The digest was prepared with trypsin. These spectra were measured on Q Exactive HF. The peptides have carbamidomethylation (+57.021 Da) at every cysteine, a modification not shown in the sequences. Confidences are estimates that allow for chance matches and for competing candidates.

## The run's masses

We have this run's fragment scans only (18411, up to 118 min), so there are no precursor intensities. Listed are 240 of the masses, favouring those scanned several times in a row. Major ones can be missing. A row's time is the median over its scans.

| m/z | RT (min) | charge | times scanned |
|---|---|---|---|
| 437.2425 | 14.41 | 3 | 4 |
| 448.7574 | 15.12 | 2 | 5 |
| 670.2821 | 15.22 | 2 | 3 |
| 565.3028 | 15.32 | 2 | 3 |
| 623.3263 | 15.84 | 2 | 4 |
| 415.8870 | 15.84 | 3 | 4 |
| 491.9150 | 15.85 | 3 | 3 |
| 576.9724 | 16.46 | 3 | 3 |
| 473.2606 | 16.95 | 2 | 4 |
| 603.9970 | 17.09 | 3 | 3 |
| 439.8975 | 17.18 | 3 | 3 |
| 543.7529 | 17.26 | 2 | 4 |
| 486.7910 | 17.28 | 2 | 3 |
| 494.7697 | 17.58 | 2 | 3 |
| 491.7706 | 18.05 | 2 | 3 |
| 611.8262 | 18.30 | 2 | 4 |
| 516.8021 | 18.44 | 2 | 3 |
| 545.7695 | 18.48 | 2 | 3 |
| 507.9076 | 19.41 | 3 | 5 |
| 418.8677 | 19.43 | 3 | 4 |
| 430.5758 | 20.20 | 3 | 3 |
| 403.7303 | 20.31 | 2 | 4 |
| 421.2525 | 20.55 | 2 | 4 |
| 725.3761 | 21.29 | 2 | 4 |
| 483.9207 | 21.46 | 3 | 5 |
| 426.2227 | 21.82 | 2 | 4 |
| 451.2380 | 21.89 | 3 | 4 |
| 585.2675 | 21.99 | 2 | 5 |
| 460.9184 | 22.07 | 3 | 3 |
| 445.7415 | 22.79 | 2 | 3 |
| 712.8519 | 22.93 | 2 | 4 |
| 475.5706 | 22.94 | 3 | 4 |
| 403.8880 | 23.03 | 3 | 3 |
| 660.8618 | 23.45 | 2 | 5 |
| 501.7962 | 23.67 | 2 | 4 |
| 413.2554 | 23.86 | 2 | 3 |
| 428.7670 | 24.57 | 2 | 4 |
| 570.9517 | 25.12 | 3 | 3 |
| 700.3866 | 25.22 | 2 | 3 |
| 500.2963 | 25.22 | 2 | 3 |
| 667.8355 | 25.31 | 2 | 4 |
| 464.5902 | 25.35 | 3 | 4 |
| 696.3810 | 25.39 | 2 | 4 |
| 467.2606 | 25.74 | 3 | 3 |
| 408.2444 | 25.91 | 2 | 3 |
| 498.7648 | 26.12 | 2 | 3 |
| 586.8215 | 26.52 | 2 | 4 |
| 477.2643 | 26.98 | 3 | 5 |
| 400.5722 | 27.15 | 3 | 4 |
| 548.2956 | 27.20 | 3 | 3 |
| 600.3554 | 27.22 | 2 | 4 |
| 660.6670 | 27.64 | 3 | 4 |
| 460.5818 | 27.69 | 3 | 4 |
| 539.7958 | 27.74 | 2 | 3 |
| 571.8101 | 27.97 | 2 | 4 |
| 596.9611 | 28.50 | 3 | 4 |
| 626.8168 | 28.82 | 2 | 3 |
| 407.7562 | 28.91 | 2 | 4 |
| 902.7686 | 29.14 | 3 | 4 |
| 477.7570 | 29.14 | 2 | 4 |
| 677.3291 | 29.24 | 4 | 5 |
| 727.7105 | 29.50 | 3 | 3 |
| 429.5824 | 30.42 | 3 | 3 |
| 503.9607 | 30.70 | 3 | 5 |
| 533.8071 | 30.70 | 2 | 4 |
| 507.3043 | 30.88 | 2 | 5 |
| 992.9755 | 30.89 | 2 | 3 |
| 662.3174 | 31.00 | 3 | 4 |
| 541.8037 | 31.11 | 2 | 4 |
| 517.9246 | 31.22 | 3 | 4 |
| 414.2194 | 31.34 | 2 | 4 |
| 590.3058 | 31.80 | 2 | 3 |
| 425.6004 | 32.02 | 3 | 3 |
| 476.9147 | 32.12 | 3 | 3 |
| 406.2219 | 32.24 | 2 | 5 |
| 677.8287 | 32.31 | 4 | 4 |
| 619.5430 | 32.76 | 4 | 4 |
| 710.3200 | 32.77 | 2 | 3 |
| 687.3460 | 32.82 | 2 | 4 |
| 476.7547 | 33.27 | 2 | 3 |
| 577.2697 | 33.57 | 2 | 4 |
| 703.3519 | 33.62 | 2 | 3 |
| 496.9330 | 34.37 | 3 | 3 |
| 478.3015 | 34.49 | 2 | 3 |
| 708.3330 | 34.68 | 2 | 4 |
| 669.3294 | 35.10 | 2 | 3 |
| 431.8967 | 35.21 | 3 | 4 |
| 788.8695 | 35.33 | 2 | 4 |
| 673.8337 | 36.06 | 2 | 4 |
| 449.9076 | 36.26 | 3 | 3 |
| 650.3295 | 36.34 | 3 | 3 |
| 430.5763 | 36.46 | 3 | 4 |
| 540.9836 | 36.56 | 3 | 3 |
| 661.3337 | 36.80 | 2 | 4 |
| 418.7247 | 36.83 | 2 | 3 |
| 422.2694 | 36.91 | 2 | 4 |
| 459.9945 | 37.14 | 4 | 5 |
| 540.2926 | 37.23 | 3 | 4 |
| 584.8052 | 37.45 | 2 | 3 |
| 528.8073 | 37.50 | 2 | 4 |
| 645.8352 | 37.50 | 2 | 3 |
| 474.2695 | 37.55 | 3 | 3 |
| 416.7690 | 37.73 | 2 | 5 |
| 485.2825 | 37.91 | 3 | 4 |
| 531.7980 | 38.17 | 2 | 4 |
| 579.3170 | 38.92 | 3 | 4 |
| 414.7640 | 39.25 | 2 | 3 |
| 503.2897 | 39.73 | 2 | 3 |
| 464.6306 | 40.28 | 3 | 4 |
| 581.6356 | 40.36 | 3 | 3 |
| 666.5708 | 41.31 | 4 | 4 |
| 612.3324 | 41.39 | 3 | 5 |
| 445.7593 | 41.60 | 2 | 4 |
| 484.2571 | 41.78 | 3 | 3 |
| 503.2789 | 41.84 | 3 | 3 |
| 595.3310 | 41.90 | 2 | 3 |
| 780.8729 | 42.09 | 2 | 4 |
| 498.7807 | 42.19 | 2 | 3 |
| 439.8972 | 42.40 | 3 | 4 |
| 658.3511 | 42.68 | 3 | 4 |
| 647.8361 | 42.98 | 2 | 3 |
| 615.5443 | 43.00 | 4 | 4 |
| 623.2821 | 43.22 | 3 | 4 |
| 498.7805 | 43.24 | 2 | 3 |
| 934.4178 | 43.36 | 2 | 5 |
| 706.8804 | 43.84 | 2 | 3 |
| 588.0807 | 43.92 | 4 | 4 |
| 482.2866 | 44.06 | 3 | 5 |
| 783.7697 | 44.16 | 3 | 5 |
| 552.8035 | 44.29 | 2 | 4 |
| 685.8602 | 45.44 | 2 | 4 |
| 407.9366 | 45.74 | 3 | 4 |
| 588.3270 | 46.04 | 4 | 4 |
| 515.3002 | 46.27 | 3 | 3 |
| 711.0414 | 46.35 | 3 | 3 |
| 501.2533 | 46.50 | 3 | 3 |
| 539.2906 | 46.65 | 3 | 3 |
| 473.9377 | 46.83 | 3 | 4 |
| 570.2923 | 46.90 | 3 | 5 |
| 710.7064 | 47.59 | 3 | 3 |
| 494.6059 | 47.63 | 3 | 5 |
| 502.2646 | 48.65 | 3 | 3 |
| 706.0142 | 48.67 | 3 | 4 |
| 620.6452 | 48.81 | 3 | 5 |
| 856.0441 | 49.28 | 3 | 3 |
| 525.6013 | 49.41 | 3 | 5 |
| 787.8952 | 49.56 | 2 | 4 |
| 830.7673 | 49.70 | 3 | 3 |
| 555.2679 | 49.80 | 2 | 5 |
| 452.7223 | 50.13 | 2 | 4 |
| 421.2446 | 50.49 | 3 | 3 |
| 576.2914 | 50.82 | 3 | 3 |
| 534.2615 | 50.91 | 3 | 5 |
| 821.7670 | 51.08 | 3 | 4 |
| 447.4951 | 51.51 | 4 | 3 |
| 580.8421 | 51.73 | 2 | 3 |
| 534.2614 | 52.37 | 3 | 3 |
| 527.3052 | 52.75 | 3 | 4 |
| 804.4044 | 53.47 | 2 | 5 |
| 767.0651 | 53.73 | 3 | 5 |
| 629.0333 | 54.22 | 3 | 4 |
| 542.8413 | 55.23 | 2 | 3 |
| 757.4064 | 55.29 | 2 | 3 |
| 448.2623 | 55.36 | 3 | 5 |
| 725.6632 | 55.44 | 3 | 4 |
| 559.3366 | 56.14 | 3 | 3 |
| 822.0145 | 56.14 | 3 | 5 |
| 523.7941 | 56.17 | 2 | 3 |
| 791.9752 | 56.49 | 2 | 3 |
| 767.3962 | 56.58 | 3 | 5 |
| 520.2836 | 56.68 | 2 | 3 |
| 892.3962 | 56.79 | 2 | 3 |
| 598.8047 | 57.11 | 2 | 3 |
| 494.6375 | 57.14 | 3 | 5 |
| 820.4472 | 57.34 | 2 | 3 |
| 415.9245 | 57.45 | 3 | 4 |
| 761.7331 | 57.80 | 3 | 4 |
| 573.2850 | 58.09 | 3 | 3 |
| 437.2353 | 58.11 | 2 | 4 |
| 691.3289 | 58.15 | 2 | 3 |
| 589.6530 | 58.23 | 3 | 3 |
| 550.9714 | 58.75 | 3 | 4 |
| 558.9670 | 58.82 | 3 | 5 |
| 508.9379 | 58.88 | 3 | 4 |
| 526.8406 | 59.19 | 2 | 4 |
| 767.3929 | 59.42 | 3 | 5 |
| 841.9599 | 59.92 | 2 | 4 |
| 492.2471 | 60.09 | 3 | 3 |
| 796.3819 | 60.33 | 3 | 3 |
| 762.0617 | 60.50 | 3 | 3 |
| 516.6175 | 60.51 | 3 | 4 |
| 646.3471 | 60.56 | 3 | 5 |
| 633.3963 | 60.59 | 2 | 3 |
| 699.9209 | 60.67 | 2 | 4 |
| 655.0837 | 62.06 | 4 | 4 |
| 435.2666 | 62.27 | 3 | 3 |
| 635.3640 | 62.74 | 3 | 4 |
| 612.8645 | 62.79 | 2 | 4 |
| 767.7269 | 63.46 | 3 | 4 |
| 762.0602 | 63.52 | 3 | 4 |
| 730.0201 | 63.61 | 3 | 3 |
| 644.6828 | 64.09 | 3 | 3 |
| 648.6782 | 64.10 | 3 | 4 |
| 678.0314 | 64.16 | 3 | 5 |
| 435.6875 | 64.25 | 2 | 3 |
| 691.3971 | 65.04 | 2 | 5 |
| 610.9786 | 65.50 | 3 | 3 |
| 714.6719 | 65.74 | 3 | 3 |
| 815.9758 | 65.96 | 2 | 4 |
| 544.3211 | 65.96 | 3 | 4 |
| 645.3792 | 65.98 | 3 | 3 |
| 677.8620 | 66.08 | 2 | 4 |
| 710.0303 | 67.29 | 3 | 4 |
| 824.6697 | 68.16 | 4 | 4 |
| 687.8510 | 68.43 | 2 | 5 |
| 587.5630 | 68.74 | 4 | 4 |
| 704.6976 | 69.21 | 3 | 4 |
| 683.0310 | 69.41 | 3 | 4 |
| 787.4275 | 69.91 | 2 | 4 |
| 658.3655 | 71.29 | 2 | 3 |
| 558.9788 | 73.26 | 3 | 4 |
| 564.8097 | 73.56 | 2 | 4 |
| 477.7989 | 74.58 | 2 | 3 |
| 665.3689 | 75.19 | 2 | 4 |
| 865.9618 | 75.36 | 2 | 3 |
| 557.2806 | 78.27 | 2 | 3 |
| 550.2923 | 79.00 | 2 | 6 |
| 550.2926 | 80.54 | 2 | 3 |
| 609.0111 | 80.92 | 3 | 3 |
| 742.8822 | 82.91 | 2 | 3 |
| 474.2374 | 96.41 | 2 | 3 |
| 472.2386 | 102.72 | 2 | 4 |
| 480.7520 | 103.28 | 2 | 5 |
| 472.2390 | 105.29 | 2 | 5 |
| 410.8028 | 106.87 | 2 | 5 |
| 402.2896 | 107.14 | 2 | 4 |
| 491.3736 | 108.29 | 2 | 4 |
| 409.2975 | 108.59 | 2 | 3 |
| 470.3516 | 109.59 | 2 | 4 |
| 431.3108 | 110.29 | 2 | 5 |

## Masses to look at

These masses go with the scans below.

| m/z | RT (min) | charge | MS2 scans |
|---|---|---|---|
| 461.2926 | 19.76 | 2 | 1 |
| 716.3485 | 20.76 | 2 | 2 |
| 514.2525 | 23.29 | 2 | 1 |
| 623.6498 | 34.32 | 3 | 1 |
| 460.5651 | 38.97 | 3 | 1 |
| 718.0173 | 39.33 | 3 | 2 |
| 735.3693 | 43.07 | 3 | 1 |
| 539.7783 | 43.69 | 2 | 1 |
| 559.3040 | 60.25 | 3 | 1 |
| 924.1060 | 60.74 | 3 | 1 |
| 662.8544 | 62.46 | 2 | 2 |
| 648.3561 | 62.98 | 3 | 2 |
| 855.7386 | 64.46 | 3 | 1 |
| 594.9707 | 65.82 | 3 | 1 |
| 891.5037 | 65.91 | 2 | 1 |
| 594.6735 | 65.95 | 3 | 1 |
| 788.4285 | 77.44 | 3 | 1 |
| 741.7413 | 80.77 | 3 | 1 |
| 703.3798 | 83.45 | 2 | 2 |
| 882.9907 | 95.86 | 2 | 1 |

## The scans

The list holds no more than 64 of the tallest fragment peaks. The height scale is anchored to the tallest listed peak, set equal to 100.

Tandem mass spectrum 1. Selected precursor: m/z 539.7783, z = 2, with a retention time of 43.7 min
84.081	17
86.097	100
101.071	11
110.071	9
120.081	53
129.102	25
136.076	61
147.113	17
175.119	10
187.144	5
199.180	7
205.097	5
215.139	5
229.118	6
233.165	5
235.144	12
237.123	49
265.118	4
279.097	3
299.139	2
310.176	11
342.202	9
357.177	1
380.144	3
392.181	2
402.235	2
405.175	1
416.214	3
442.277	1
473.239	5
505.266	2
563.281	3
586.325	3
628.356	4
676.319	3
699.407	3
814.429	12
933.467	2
Proposed peptides:
* TYDLLYYK (confident, 99%)
Peak identities: y(1) = 147.113, y(2) = 310.176, y(3) = 473.239, y(4) = 586.325, y(5) = 699.407, y(6) = 814.429, b(2) = 265.118, b(3) = 380.144, y(1)-H2O = 129.102, a(2) = 237.123, internal DL = 229.118, internal YD = 279.097, internal DLL = 342.202, internal YDL = 392.181, internal YDLL = 505.266, imm. K-NH3 = 84.081, imm. L/I = 86.097, imm. Y = 136.076

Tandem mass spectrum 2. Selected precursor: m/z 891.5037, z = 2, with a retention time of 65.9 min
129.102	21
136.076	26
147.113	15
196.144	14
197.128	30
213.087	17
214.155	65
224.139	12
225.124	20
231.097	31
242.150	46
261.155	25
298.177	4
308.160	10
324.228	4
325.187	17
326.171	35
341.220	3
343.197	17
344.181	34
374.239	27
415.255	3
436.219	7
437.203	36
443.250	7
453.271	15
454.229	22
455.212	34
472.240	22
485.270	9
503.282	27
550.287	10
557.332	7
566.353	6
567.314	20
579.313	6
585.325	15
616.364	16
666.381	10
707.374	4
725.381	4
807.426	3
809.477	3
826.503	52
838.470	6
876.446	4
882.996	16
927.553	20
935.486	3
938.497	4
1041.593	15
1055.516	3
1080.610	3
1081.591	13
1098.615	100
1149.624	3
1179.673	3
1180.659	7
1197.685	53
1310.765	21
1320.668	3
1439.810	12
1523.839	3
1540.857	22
Proposed peptides:
* QLTELVGNTPLLELNK (confident, 99%)
Peak identities: y(1) = 147.113, y(2) = 261.155, y(3) = 374.239, y(4) = 503.282, y(5) = 616.364, y(7) = 826.503, y(8) = 927.553, y(9) = 1041.593, y(10) = 1098.615, y(11) = 1197.685, y(12) = 1310.765, y(13) = 1439.810, y(14) = 1540.857, b(2) = 242.150, b(3) = 343.197, b(4) = 472.240, b(5) = 585.325, y(1)-H2O = 129.102, y(4)-H2O = 485.270, y(7)-NH3 = 809.477, y(10)-H2O = 1080.610, y(10)-NH3 = 1081.591, y(11)-H2O = 1179.673, y(11)-NH3 = 1180.659, y(14)-NH3 = 1523.839, b(2)-H2O = 224.139, b(2)-NH3 = 225.124, b(3)-H2O = 325.187, b(3)-NH3 = 326.171, b(4)-H2O = 454.229, b(4)-NH3 = 455.212, b(5)-H2O = 567.314, b(6)-H2O = 666.381, b(9)-H2O = 938.497, b(11)-NH3 = 1149.624, a(2) = 214.155, a(5) = 557.332, prec-NH3²⁺ = 882.996, internal TE-H2O = 213.087, internal TE = 231.097, internal PLL = 324.228, internal LTE = 344.181, internal TELV = 443.250, internal PLLE = 453.271, internal PLLEL = 566.353

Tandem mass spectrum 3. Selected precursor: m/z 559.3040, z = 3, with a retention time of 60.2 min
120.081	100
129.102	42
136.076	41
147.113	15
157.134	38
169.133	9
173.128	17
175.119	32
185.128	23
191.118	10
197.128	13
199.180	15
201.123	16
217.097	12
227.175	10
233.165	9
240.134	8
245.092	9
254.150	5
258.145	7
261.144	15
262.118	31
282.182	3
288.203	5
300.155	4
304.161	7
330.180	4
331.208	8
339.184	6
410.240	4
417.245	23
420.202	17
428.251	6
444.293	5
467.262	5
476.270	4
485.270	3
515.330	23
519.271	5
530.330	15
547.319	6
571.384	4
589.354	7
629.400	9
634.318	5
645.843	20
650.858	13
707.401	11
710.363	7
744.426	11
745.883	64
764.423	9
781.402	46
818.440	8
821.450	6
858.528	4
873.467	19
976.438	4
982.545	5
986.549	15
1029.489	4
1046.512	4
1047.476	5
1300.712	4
Proposed peptides:
* FNIGEKLEDVIIER as its M+1 isotope (probable, 90%)
Peak identities: y(1) = 175.119, y(2) = 304.161, y(3) = 417.245, y(4) = 530.330, y(5) = 629.400, y(6) = 744.426, y(7) = 873.467, y(8) = 986.549, y(11) = 1300.712, y(11)²⁺ = 650.858, y(12)²⁺ = 707.401, y(13)²⁺ = 764.423, b(2) = 262.118, b(9) = 1046.512, y(8)-NH3²⁺ = 485.270, b(2)-NH3 = 245.092, b(9)-NH3 = 1029.489, internal IGE = 300.155, internal IGEK = 428.251, imm. F = 120.081

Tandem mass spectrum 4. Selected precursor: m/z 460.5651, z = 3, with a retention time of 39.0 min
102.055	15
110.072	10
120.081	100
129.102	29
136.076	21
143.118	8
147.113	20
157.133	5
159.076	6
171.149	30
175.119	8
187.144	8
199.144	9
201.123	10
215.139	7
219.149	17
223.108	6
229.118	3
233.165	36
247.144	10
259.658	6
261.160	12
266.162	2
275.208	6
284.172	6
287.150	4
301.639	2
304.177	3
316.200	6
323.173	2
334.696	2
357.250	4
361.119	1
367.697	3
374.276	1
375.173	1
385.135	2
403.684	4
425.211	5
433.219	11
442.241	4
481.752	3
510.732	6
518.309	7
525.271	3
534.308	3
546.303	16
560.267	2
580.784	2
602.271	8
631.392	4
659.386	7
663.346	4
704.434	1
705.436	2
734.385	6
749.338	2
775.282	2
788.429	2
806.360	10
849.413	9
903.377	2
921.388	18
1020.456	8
Proposed peptides:
* LFVVDGFCGTHK (confident, 99%)
Peak identities: y(1) = 147.113, y(2) = 284.172, y(4) = 442.241, y(5) = 602.271, y(5)²⁺ = 301.639, y(6) = 749.338, y(6)²⁺ = 375.173, y(7) = 806.360, y(7)²⁺ = 403.684, y(8) = 921.388, y(9) = 1020.456, y(9)²⁺ = 510.732, y(10)²⁺ = 560.267, b(2) = 261.160, y(1)-H2O = 129.102, y(2)-H2O = 266.162, y(4)-NH3 = 425.211, y(8)-H2O = 903.377, a(2) = 233.165, internal GT = 159.076, internal VV-CO = 171.149, internal VV = 199.144, internal FV-CO = 219.149, internal FV = 247.144, imm. H = 110.072, imm. F = 120.081
Apparently also in the isolation window: FRELLESLDAECVKK, 4+, precursor 459.99. Ions: y(2) = 275.208, b(2) = 304.177, y(3) = 374.276, b(3) = 433.219, y(4) = 534.308, b(4) = 546.303, b(5) = 659.386, y(5) = 663.346, y(6) = 734.385, b(6) = 788.429, y(7) = 849.413

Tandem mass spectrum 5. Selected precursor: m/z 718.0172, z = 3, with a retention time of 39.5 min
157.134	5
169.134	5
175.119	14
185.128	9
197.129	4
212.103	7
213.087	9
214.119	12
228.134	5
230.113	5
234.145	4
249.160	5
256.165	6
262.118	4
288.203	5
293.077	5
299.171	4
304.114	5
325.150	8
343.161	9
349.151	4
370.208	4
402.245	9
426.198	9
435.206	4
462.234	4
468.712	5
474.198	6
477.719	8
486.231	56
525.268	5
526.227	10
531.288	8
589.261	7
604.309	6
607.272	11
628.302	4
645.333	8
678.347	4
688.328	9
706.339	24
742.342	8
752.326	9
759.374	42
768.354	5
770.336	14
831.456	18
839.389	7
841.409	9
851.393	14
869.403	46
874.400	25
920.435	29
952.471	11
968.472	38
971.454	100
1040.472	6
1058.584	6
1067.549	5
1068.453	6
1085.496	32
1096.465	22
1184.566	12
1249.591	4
Proposed peptides:
* VPSGTTYYVVNPDNNENLR (confident, 99%)
Peak identities: y(1) = 175.119, y(2) = 288.203, y(3) = 402.245, y(4) = 531.288, y(5) = 645.333, y(6) = 759.374, y(7) = 874.400, y(8) = 971.454, y(8)²⁺ = 486.231, y(9) = 1085.496, y(10) = 1184.566, b(2) = 197.129, b(7) = 706.339, b(8) = 869.403, b(9) = 968.472, b(10) = 1067.549, y(5)-NH3 = 628.302, y(6)-NH3 = 742.342, y(8)-NH3²⁺ = 477.719, b(6)-H2O = 525.268, b(7)-H2O = 688.328, b(8)-H2O = 851.393, a(2) = 169.134, a(3) = 256.165, a(7) = 678.347, a(8) = 841.409, internal NP = 212.103, internal PD = 213.087, internal VN = 214.119, internal NL = 228.134, internal PSGT = 343.161, internal VNPD = 426.198, internal PSGTTY = 607.272

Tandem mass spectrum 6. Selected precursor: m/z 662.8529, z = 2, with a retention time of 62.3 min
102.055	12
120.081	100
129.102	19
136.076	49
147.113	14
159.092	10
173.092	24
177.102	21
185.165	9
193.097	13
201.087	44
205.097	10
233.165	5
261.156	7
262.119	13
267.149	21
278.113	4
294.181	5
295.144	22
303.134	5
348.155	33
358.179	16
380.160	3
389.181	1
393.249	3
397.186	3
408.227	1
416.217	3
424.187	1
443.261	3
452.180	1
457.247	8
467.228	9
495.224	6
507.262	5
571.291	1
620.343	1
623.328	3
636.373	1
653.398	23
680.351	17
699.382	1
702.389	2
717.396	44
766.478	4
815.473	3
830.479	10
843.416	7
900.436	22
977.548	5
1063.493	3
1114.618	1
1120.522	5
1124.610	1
Proposed peptides:
* AEFFIPLM(+15.99)VNK (confident, 99%)
Peak identities: y(1) = 147.113, y(2) = 261.156, y(4) = 507.262, y(5) = 620.343, y(6) = 717.396, y(7) = 830.479, y(8) = 977.548, y(9) = 1124.610, b(2) = 201.087, b(3) = 348.155, b(4) = 495.224, y(1)-H2O = 129.102, y(4)-CH4SO = 443.261, y(6)-CH4SO = 653.398, y(7)-CH4SO = 766.478, a(2) = 173.092, a(4) = 467.228, internal FF-CO = 267.149, internal FF = 295.144, internal PLM(+15.99) = 358.179, internal FFI = 408.227, internal EFF = 424.187, internal PLM(+15.99)V = 457.247, internal PLM(+15.99)VN = 571.291, imm. E = 102.055, imm. F = 120.081

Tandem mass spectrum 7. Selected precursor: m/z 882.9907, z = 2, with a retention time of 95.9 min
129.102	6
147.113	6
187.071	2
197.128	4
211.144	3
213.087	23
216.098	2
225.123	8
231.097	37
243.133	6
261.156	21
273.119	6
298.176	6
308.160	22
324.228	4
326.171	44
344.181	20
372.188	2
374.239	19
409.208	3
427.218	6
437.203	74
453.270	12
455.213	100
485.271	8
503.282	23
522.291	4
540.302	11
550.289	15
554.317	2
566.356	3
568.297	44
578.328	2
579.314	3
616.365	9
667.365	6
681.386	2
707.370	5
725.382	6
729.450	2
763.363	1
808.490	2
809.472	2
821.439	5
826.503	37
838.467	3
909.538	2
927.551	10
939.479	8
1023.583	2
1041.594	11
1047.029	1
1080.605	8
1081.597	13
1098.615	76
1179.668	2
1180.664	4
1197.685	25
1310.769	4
Relative to scan 2, this peptide measures about 17.03 Da lighter. Recurring here: scan 2's y(4), y(5), y(7), y(8), y(9), y(10), y(11) and y(12). Moved by the same mass: that scan's b(2) to 225.123, b(3) to 326.171, b(4) to 455.213, b(5) to 568.297.
Proposed peptides:
* (-17.03)-QLTELVGNTPLLELNK (confident, 99%)
Peak identities: y(1) = 147.113, y(2) = 261.156, y(3) = 374.239, y(4) = 503.282, y(5) = 616.365, y(6) = 729.450, y(7) = 826.503, y(8) = 927.551, y(9) = 1041.594, y(10) = 1098.615, y(11) = 1197.685, y(12) = 1310.769, b(2) = 225.123, b(3) = 326.171, b(4) = 455.213, b(5) = 568.297, b(6) = 667.365, b(9) = 939.479, y(1)-H2O = 129.102, y(4)-H2O = 485.271, y(7)-H2O = 808.490, y(7)-NH3 = 809.472, y(8)-H2O = 909.538, y(9)-H2O = 1023.583, y(10)-H2O = 1080.605, y(10)-NH3 = 1081.597, y(11)-H2O = 1179.668, y(11)-NH3 = 1180.664, b(3)-H2O = 308.160, b(4)-H2O = 437.203, b(5)-H2O = 550.289, a(2) = 197.128, a(3) = 298.176, a(4) = 427.218, a(5) = 540.302, internal PL = 211.144, internal TE-H2O = 213.087, internal NT = 216.098, internal TE = 231.097, internal EL = 243.133, internal GNT = 273.119, internal PLL = 324.228, internal LTE = 344.181, internal VGNT = 372.188, internal PLLE = 453.270, internal PLLEL = 566.356

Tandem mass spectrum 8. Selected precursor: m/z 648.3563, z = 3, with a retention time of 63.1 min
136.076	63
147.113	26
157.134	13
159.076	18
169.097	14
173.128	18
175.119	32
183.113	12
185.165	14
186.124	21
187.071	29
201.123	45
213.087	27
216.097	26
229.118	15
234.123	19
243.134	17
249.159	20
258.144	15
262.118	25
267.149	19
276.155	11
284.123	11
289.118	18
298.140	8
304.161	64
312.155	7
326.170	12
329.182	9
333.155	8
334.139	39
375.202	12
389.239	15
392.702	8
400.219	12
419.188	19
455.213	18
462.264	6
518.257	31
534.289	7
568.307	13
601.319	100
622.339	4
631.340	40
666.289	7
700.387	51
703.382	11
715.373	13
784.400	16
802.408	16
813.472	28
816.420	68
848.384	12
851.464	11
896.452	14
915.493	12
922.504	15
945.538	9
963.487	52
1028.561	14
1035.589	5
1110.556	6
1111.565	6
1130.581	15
Proposed peptides: unknown
Several fragments fit a peptide of similar m/z: DAFFNAIVDER, 2+, precursor 648.81. Ions: y(1) = 175.119, b(2) = 187.071, y(2) = 304.161, b(3) = 334.139, y(3) = 419.188, y(4) = 518.257, y(5) = 631.340, b(6) = 666.289, y(7) = 816.420, y(8) = 963.487, y(9) = 1110.556

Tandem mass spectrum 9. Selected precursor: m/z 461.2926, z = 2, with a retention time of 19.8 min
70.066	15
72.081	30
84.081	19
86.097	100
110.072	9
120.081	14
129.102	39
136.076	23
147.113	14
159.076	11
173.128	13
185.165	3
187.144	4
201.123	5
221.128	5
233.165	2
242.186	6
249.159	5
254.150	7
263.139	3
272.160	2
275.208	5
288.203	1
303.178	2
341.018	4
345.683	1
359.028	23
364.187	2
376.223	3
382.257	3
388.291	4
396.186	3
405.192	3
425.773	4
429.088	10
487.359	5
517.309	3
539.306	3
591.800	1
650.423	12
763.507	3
Proposed peptides:
* ASIYVLKK (confident, 99%)
Peak identities: y(1) = 147.113, y(2) = 275.208, y(3) = 388.291, y(4) = 487.359, y(5) = 650.423, y(6) = 763.507, y(6)²⁺ = 382.257, y(7)²⁺ = 425.773, b(2) = 159.076, b(3) = 272.160, y(1)-H2O = 129.102, b(3)-H2O = 254.150, internal SI-CO = 173.128, internal SI = 201.123, internal LK = 242.186, internal YV = 263.139, internal SIY = 364.187, internal IYV = 376.223, imm. V = 72.081, imm. K-NH3 = 84.081, imm. L/I = 86.097, imm. Y = 136.076

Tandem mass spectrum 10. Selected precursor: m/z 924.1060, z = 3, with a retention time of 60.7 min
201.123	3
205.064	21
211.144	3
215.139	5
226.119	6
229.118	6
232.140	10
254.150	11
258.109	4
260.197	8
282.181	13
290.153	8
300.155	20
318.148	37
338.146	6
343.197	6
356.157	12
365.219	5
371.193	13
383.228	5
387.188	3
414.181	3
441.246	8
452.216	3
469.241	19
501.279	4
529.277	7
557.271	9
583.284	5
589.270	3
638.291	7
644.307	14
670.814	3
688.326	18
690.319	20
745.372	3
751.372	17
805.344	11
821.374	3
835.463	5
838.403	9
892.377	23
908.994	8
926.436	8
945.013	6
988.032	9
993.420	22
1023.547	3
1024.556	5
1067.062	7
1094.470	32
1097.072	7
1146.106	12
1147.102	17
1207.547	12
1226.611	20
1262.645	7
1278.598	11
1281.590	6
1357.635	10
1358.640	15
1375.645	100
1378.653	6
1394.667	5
Proposed peptides:
* ALDAWSPANPGSNIPALTTSDTNNEGR as its M+1 isotope (confident, 98%)
Peak identities: y(2) = 232.140, y(5) = 589.270, y(6) = 690.319, y(7) = 805.344, y(8) = 892.377, y(9) = 993.420, y(10) = 1094.470, y(11) = 1207.547, y(12) = 1278.598, y(13) = 1375.645, y(13)²⁺ = 688.326, b(3) = 300.155, b(4) = 371.193, b(5) = 557.271, b(6) = 644.307, b(9) = 926.436, b(13) = 1281.590, b(14) = 1394.667, y(13)-H2O = 1357.635, a(4) = 343.197, a(5) = 529.277, internal LD-CO = 201.123, internal IP = 211.144, internal LT = 215.139, internal LD = 229.118, internal IPA = 282.181, internal NPGS = 356.157, internal PALT = 383.228, internal PGSNI = 469.241, y(13)-H2O 13C = 1358.640

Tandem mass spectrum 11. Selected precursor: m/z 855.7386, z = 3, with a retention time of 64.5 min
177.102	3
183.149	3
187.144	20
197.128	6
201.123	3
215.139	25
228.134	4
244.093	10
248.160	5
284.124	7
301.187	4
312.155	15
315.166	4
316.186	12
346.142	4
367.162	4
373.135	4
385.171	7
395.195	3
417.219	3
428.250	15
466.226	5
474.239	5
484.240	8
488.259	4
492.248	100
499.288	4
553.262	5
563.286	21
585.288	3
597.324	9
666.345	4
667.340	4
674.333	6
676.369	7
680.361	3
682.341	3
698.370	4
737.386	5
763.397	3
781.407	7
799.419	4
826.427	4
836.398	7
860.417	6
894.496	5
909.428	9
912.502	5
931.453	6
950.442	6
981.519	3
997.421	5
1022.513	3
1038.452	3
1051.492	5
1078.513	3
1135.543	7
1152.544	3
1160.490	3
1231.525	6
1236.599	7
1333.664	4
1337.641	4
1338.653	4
Proposed peptides:
* GFADAKEYDYAPVDLGDAIENYK as its M+1 isotope (probable, 90%)
Peak identities: y(4) = 553.262, y(5) = 666.345, y(6) = 737.386, y(8) = 909.428, y(9) = 1022.513, y(11) = 1236.599, y(12) = 1333.664, y(12)²⁺ = 667.340, b(9) = 997.421, b(10) = 1160.490, b(11) = 1231.525, y(19)-H2O²⁺ = 1078.513, a(2) = 177.102

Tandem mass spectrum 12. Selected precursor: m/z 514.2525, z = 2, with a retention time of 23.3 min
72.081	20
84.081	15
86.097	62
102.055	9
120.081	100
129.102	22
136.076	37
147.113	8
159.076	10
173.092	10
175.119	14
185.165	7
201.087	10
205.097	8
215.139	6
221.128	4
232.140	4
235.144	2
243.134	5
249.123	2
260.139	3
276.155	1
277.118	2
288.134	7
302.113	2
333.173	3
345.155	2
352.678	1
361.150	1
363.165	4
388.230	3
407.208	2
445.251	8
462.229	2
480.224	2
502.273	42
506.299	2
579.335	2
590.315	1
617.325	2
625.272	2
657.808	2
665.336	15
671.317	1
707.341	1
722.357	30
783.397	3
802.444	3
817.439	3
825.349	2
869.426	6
Proposed peptides:
* GTFGYGGGVGR (confident, 99%)
Peak identities: y(1) = 175.119, y(2) = 232.140, y(4) = 388.230, y(5) = 445.251, y(6) = 502.273, y(7) = 665.336, y(7)²⁺ = 333.173, y(8) = 722.357, y(9) = 869.426, b(2) = 159.076, b(4) = 363.165, b(3)-H2O = 288.134, b(4)-H2O = 345.155, internal FG = 205.097, internal TF-CO = 221.128, internal TF = 249.123, imm. V = 72.081, imm. F = 120.081, imm. Y = 136.076

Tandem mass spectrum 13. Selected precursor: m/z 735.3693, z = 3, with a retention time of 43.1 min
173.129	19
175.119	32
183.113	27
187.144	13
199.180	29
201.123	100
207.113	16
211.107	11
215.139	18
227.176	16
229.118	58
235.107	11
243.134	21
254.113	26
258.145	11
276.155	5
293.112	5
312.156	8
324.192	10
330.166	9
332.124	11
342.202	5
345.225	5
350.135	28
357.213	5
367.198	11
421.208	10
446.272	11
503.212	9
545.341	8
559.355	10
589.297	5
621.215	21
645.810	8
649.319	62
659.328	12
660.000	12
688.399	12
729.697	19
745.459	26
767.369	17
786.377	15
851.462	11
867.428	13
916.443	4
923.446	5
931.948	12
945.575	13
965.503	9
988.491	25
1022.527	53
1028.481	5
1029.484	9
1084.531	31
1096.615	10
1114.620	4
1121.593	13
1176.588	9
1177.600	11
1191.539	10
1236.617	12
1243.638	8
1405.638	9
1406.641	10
Proposed peptides:
* EVLESIKDVYNQHPEFEK (confident, 99%)
Peak identities: y(2) = 276.155, y(5) = 649.319, y(6) = 786.377, y(8) = 1028.481, y(9) = 1191.539, y(10)²⁺ = 645.810, y(11) = 1405.638, y(12)²⁺ = 767.369, y(14)²⁺ = 867.428, y(15)²⁺ = 931.948, y(16)²⁺ = 988.491, y(16)³⁺ = 659.328, b(2) = 229.118, b(3) = 342.202, b(17)²⁺ = 1029.484, y(2)-H2O = 258.145, b(2)-H2O = 211.107, b(3)-H2O = 324.192, a(2) = 201.123, prec-NH3³⁺ = 729.697, internal LES-H2O = 312.156, internal LES = 330.166, internal IKD = 357.213, internal PEFE = 503.212, y(11) 13C = 1406.641

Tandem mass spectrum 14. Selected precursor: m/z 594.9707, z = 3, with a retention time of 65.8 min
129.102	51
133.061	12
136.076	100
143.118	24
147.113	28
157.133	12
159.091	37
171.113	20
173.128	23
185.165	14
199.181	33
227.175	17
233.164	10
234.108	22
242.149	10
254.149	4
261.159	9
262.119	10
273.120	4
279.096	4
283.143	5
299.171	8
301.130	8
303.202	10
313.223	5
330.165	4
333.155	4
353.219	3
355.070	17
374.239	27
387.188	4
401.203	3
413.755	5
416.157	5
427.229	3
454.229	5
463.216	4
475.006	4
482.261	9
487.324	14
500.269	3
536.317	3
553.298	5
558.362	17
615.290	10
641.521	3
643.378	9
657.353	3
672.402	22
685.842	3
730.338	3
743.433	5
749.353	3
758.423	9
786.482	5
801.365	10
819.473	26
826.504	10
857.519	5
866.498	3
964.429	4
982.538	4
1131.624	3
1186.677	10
Proposed peptides:
* AKNWDWYFNALAGVK (confident, 99%)
Peak identities: y(1) = 147.113, y(3) = 303.202, y(4) = 374.239, y(5) = 487.324, y(6) = 558.362, y(7) = 672.402, y(8) = 819.473, y(9) = 982.538, b(4) = 500.269, b(5) = 615.290, b(6) = 801.365, b(7) = 964.429, y(1)-H2O = 129.102, internal LAG = 242.149, internal FN = 262.119, internal NAL = 299.171, internal NW = 301.130, internal FNA = 333.155, internal NWD = 416.157, imm. Y = 136.076, imm. W = 159.091

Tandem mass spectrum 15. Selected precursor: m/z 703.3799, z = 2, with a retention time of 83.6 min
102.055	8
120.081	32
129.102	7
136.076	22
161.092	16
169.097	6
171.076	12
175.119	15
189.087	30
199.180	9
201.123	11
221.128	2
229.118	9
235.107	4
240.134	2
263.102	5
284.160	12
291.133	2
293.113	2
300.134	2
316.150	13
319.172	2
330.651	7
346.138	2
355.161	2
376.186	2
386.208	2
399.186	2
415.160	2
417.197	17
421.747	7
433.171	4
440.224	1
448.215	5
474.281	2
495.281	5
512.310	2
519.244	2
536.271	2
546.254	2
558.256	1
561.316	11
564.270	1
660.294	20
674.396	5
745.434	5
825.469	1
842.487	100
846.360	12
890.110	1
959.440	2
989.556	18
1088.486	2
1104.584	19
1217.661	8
Proposed peptides: not identified

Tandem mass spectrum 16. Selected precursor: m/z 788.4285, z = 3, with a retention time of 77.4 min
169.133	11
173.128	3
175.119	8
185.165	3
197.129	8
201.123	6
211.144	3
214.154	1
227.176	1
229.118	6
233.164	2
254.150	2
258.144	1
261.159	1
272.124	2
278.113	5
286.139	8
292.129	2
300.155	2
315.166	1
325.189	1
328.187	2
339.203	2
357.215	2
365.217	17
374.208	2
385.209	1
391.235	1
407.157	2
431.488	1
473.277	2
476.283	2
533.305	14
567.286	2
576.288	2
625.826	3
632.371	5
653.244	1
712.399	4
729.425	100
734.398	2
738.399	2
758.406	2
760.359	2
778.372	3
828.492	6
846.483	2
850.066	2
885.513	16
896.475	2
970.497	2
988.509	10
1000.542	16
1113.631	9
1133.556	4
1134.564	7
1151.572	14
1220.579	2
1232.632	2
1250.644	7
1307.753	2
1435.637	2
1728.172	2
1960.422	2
Proposed peptides:
* GIGSFGSTAPLYVIDGVPVGTSIR (confident, 99%)
Peak identities: y(1) = 175.119, y(4) = 476.283, y(5) = 533.305, y(6) = 632.371, y(7) = 729.425, y(7)²⁺ = 365.217, y(8) = 828.492, y(9) = 885.513, y(10) = 1000.542, y(11) = 1113.631, b(4) = 315.166, b(9) = 778.372, b(11) = 988.509, b(12) = 1151.572, b(13) = 1250.644, y(7)-NH3 = 712.399, b(9)-H2O = 760.359, b(11)-H2O = 970.497, b(12)-H2O = 1133.556, b(13)-H2O = 1232.632, internal VP-CO = 169.133, internal SI-CO = 173.128, internal VP = 197.129, internal SI = 201.123, internal PL = 211.144, internal ID = 229.118, internal GVP = 254.150, internal IGS = 258.144, internal DGV = 272.124, internal IDG = 286.139, internal GSF = 292.129, internal VID = 328.187, internal PLY = 374.208, internal VIDG = 385.209, internal PLYV = 473.277

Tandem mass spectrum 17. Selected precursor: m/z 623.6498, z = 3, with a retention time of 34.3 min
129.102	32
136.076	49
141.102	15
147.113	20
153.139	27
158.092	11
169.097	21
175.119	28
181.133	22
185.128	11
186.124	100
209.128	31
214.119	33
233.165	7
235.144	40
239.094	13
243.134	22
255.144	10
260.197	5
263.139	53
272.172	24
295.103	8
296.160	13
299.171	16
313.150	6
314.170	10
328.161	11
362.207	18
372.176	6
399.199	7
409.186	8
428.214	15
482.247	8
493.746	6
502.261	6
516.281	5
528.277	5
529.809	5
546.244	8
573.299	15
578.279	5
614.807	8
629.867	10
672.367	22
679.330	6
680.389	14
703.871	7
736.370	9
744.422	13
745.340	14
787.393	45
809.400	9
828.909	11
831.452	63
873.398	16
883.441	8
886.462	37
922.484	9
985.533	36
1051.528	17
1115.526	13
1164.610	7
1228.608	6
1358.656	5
Proposed peptides:
* NVNALEIELQAQHSM(+15.99)R (confident, 99%)
Peak identities: y(1) = 175.119, y(3) = 409.186, y(4) = 546.244, y(6) = 745.340, y(7) = 873.398, y(8)²⁺ = 493.746, y(9) = 1115.526, y(10) = 1228.608, y(10)²⁺ = 614.807, y(11)²⁺ = 679.330, b(2) = 214.119, b(3) = 328.161, b(4) = 399.199, y(1)-NH3 = 158.092, y(4)-CH4SO = 482.247, y(7)-CH4SO = 809.400, y(8)-CH4SO = 922.484, y(9)-CH4SO = 1051.528, y(10)-CH4SO = 1164.610, a(2) = 186.124, internal ALE-H2O = 296.160, internal NAL = 299.171, internal ALE = 314.170, internal EIE = 372.176, internal NALE = 428.214
Apparently also in the isolation window: VYVVDVATEPR, 2+, precursor 624.34. Ions: b(2) = 263.139, y(2) = 272.172, b(3) = 362.207, y(4) = 502.261, y(5) = 573.299, y(6) = 672.367, y(7) = 787.393, y(8) = 886.462, y(9) = 985.533

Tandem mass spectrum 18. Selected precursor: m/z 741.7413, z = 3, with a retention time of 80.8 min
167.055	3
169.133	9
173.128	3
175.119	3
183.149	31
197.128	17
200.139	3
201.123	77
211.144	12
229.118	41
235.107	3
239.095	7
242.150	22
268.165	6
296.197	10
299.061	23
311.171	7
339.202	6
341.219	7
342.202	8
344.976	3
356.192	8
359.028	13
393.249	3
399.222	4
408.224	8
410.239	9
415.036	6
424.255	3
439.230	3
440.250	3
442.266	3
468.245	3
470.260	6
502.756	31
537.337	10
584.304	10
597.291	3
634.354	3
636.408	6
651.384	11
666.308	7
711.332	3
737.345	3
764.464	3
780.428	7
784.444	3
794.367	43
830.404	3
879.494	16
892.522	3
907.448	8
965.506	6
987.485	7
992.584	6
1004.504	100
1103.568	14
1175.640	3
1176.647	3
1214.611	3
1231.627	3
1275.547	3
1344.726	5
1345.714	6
Proposed peptides:
* DILGANPVVIQVPIGAEENFK (confident, 99%)
Peak identities: y(3) = 408.224, y(5) = 666.308, y(6) = 737.345, y(7) = 794.367, y(8) = 907.448, y(9) = 1004.504, y(9)²⁺ = 502.756, y(10) = 1103.568, y(11) = 1231.627, y(12) = 1344.726, b(2) = 229.118, b(3) = 342.202, b(4) = 399.222, b(5) = 470.260, b(6) = 584.304, b(8) = 780.428, b(9) = 879.494, b(10) = 992.584, y(9)-NH3 = 987.485, y(11)-NH3 = 1214.611, a(2) = 201.123, a(5) = 442.266, internal PV-CO = 169.133, internal PI-CO = 183.149, internal PV = 197.128, internal PI = 211.144, internal IQ = 242.150, internal PIG = 268.165, internal PVV = 296.197, internal NPV = 311.171, internal PIGA = 339.202, internal VIQ = 341.219, internal LGAN = 356.192, internal NPVV = 410.239, internal PIGAE = 468.245, internal PVVIQ = 537.337, internal PIGAEE = 597.291, internal PVVIQV = 636.408

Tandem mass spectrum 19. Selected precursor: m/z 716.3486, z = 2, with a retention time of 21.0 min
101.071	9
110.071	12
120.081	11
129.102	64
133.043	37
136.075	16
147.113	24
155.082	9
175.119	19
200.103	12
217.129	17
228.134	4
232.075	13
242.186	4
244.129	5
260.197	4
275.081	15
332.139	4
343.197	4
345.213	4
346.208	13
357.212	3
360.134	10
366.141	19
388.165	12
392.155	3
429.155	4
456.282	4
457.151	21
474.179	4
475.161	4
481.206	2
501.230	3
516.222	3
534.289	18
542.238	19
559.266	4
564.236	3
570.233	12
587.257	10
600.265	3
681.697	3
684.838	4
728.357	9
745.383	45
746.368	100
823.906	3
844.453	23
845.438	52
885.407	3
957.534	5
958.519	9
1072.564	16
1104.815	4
Proposed peptides:
* AGACNIVPN(+0.98)STGAAK (probable, 95%)
Peak identities: y(1) = 147.113, y(4) = 346.208, y(6) = 534.289, y(8) = 746.368, y(9) = 845.438, y(10) = 958.519, y(11) = 1072.564, b(3) = 200.103, b(4) = 360.134, b(5) = 474.179, b(6) = 587.257, y(1)-H2O = 129.102, y(8)-H2O = 728.357, b(5)-NH3 = 457.151, b(6)-NH3 = 570.233, a(2) = 101.071, a(4) = 332.139, a(6) = 559.266, internal NI = 228.134, internal AC = 232.075, internal CN = 275.081, internal CNI = 388.165, imm. C(cam) = 133.043

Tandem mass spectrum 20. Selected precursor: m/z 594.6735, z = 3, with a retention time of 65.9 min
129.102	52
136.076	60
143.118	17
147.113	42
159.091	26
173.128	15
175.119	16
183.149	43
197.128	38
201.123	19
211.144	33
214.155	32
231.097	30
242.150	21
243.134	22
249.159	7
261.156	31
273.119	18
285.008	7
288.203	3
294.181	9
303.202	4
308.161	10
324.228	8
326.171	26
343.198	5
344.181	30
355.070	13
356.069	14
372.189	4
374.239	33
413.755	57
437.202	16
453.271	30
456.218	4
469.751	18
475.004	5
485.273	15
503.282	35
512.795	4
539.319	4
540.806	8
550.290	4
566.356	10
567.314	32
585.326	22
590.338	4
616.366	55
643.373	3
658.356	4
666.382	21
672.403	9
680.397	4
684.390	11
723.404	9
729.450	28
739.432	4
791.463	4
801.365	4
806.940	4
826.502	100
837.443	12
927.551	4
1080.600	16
The same neutral mass as scan 2, at another charge and at about the same time. Recurring here: scan 2's b(5), y(1), y(2), y(3), y(4), y(5), y(7) and y(8).
Proposed peptides:
* QLTELVGNTPLLELNK (confident, 99%)
Peak identities: y(1) = 147.113, y(2) = 261.156, y(3) = 374.239, y(4) = 503.282, y(5) = 616.366, y(6) = 729.450, y(7) = 826.502, y(7)²⁺ = 413.755, y(8) = 927.551, b(2) = 242.150, b(3) = 343.198, b(5) = 585.326, b(6) = 684.390, y(1)-H2O = 129.102, y(4)-H2O = 485.273, y(10)-H2O = 1080.600, y(10)-H2O²⁺ = 540.806, y(11)-H2O²⁺ = 590.338, b(3)-NH3 = 326.171, b(5)-H2O = 567.314, b(6)-H2O = 666.382, b(7)-H2O = 723.404, b(8)-H2O = 837.443, a(2) = 214.155, internal PL-CO = 183.149, internal PL = 211.144, internal TE = 231.097, internal EL = 243.134, internal GNT = 273.119, internal PLL = 324.228, internal LTE = 344.181, internal VGNT = 372.189, internal PLLE = 453.271, internal PLLEL = 566.356, internal PLLELN = 680.397

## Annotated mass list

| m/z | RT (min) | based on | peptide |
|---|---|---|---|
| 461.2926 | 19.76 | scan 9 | ASIYVLKK |
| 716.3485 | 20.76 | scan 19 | AGACNIVPN(+0.98)STGAAK |
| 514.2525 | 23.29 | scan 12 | GTFGYGGGVGR |
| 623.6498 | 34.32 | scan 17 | NVNALEIELQAQHSM(+15.99)R |
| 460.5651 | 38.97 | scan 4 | LFVVDGFCGTHK |
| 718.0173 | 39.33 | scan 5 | VPSGTTYYVVNPDNNENLR |
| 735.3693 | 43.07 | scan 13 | EVLESIKDVYNQHPEFEK |
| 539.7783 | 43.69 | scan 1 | TYDLLYYK |
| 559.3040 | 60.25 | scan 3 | FNIGEKLEDVIIER as its M+1 isotope |
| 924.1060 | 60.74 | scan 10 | ALDAWSPANPGSNIPALTTSDTNNEGR as its M+1 isotope |
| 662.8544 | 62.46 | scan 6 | AEFFIPLM(+15.99)VNK |
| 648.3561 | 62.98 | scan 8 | unassigned |
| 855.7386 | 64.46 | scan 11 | GFADAKEYDYAPVDLGDAIENYK as its M+1 isotope |
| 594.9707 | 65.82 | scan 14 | AKNWDWYFNALAGVK |
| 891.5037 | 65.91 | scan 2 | QLTELVGNTPLLELNK |
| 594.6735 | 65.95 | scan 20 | QLTELVGNTPLLELNK |
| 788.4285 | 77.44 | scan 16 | GIGSFGSTAPLYVIDGVPVGTSIR |
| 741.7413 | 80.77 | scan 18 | DILGANPVVIQVPIGAEENFK |
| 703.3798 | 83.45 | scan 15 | unassigned |
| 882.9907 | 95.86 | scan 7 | (-17.03)-QLTELVGNTPLLELNK |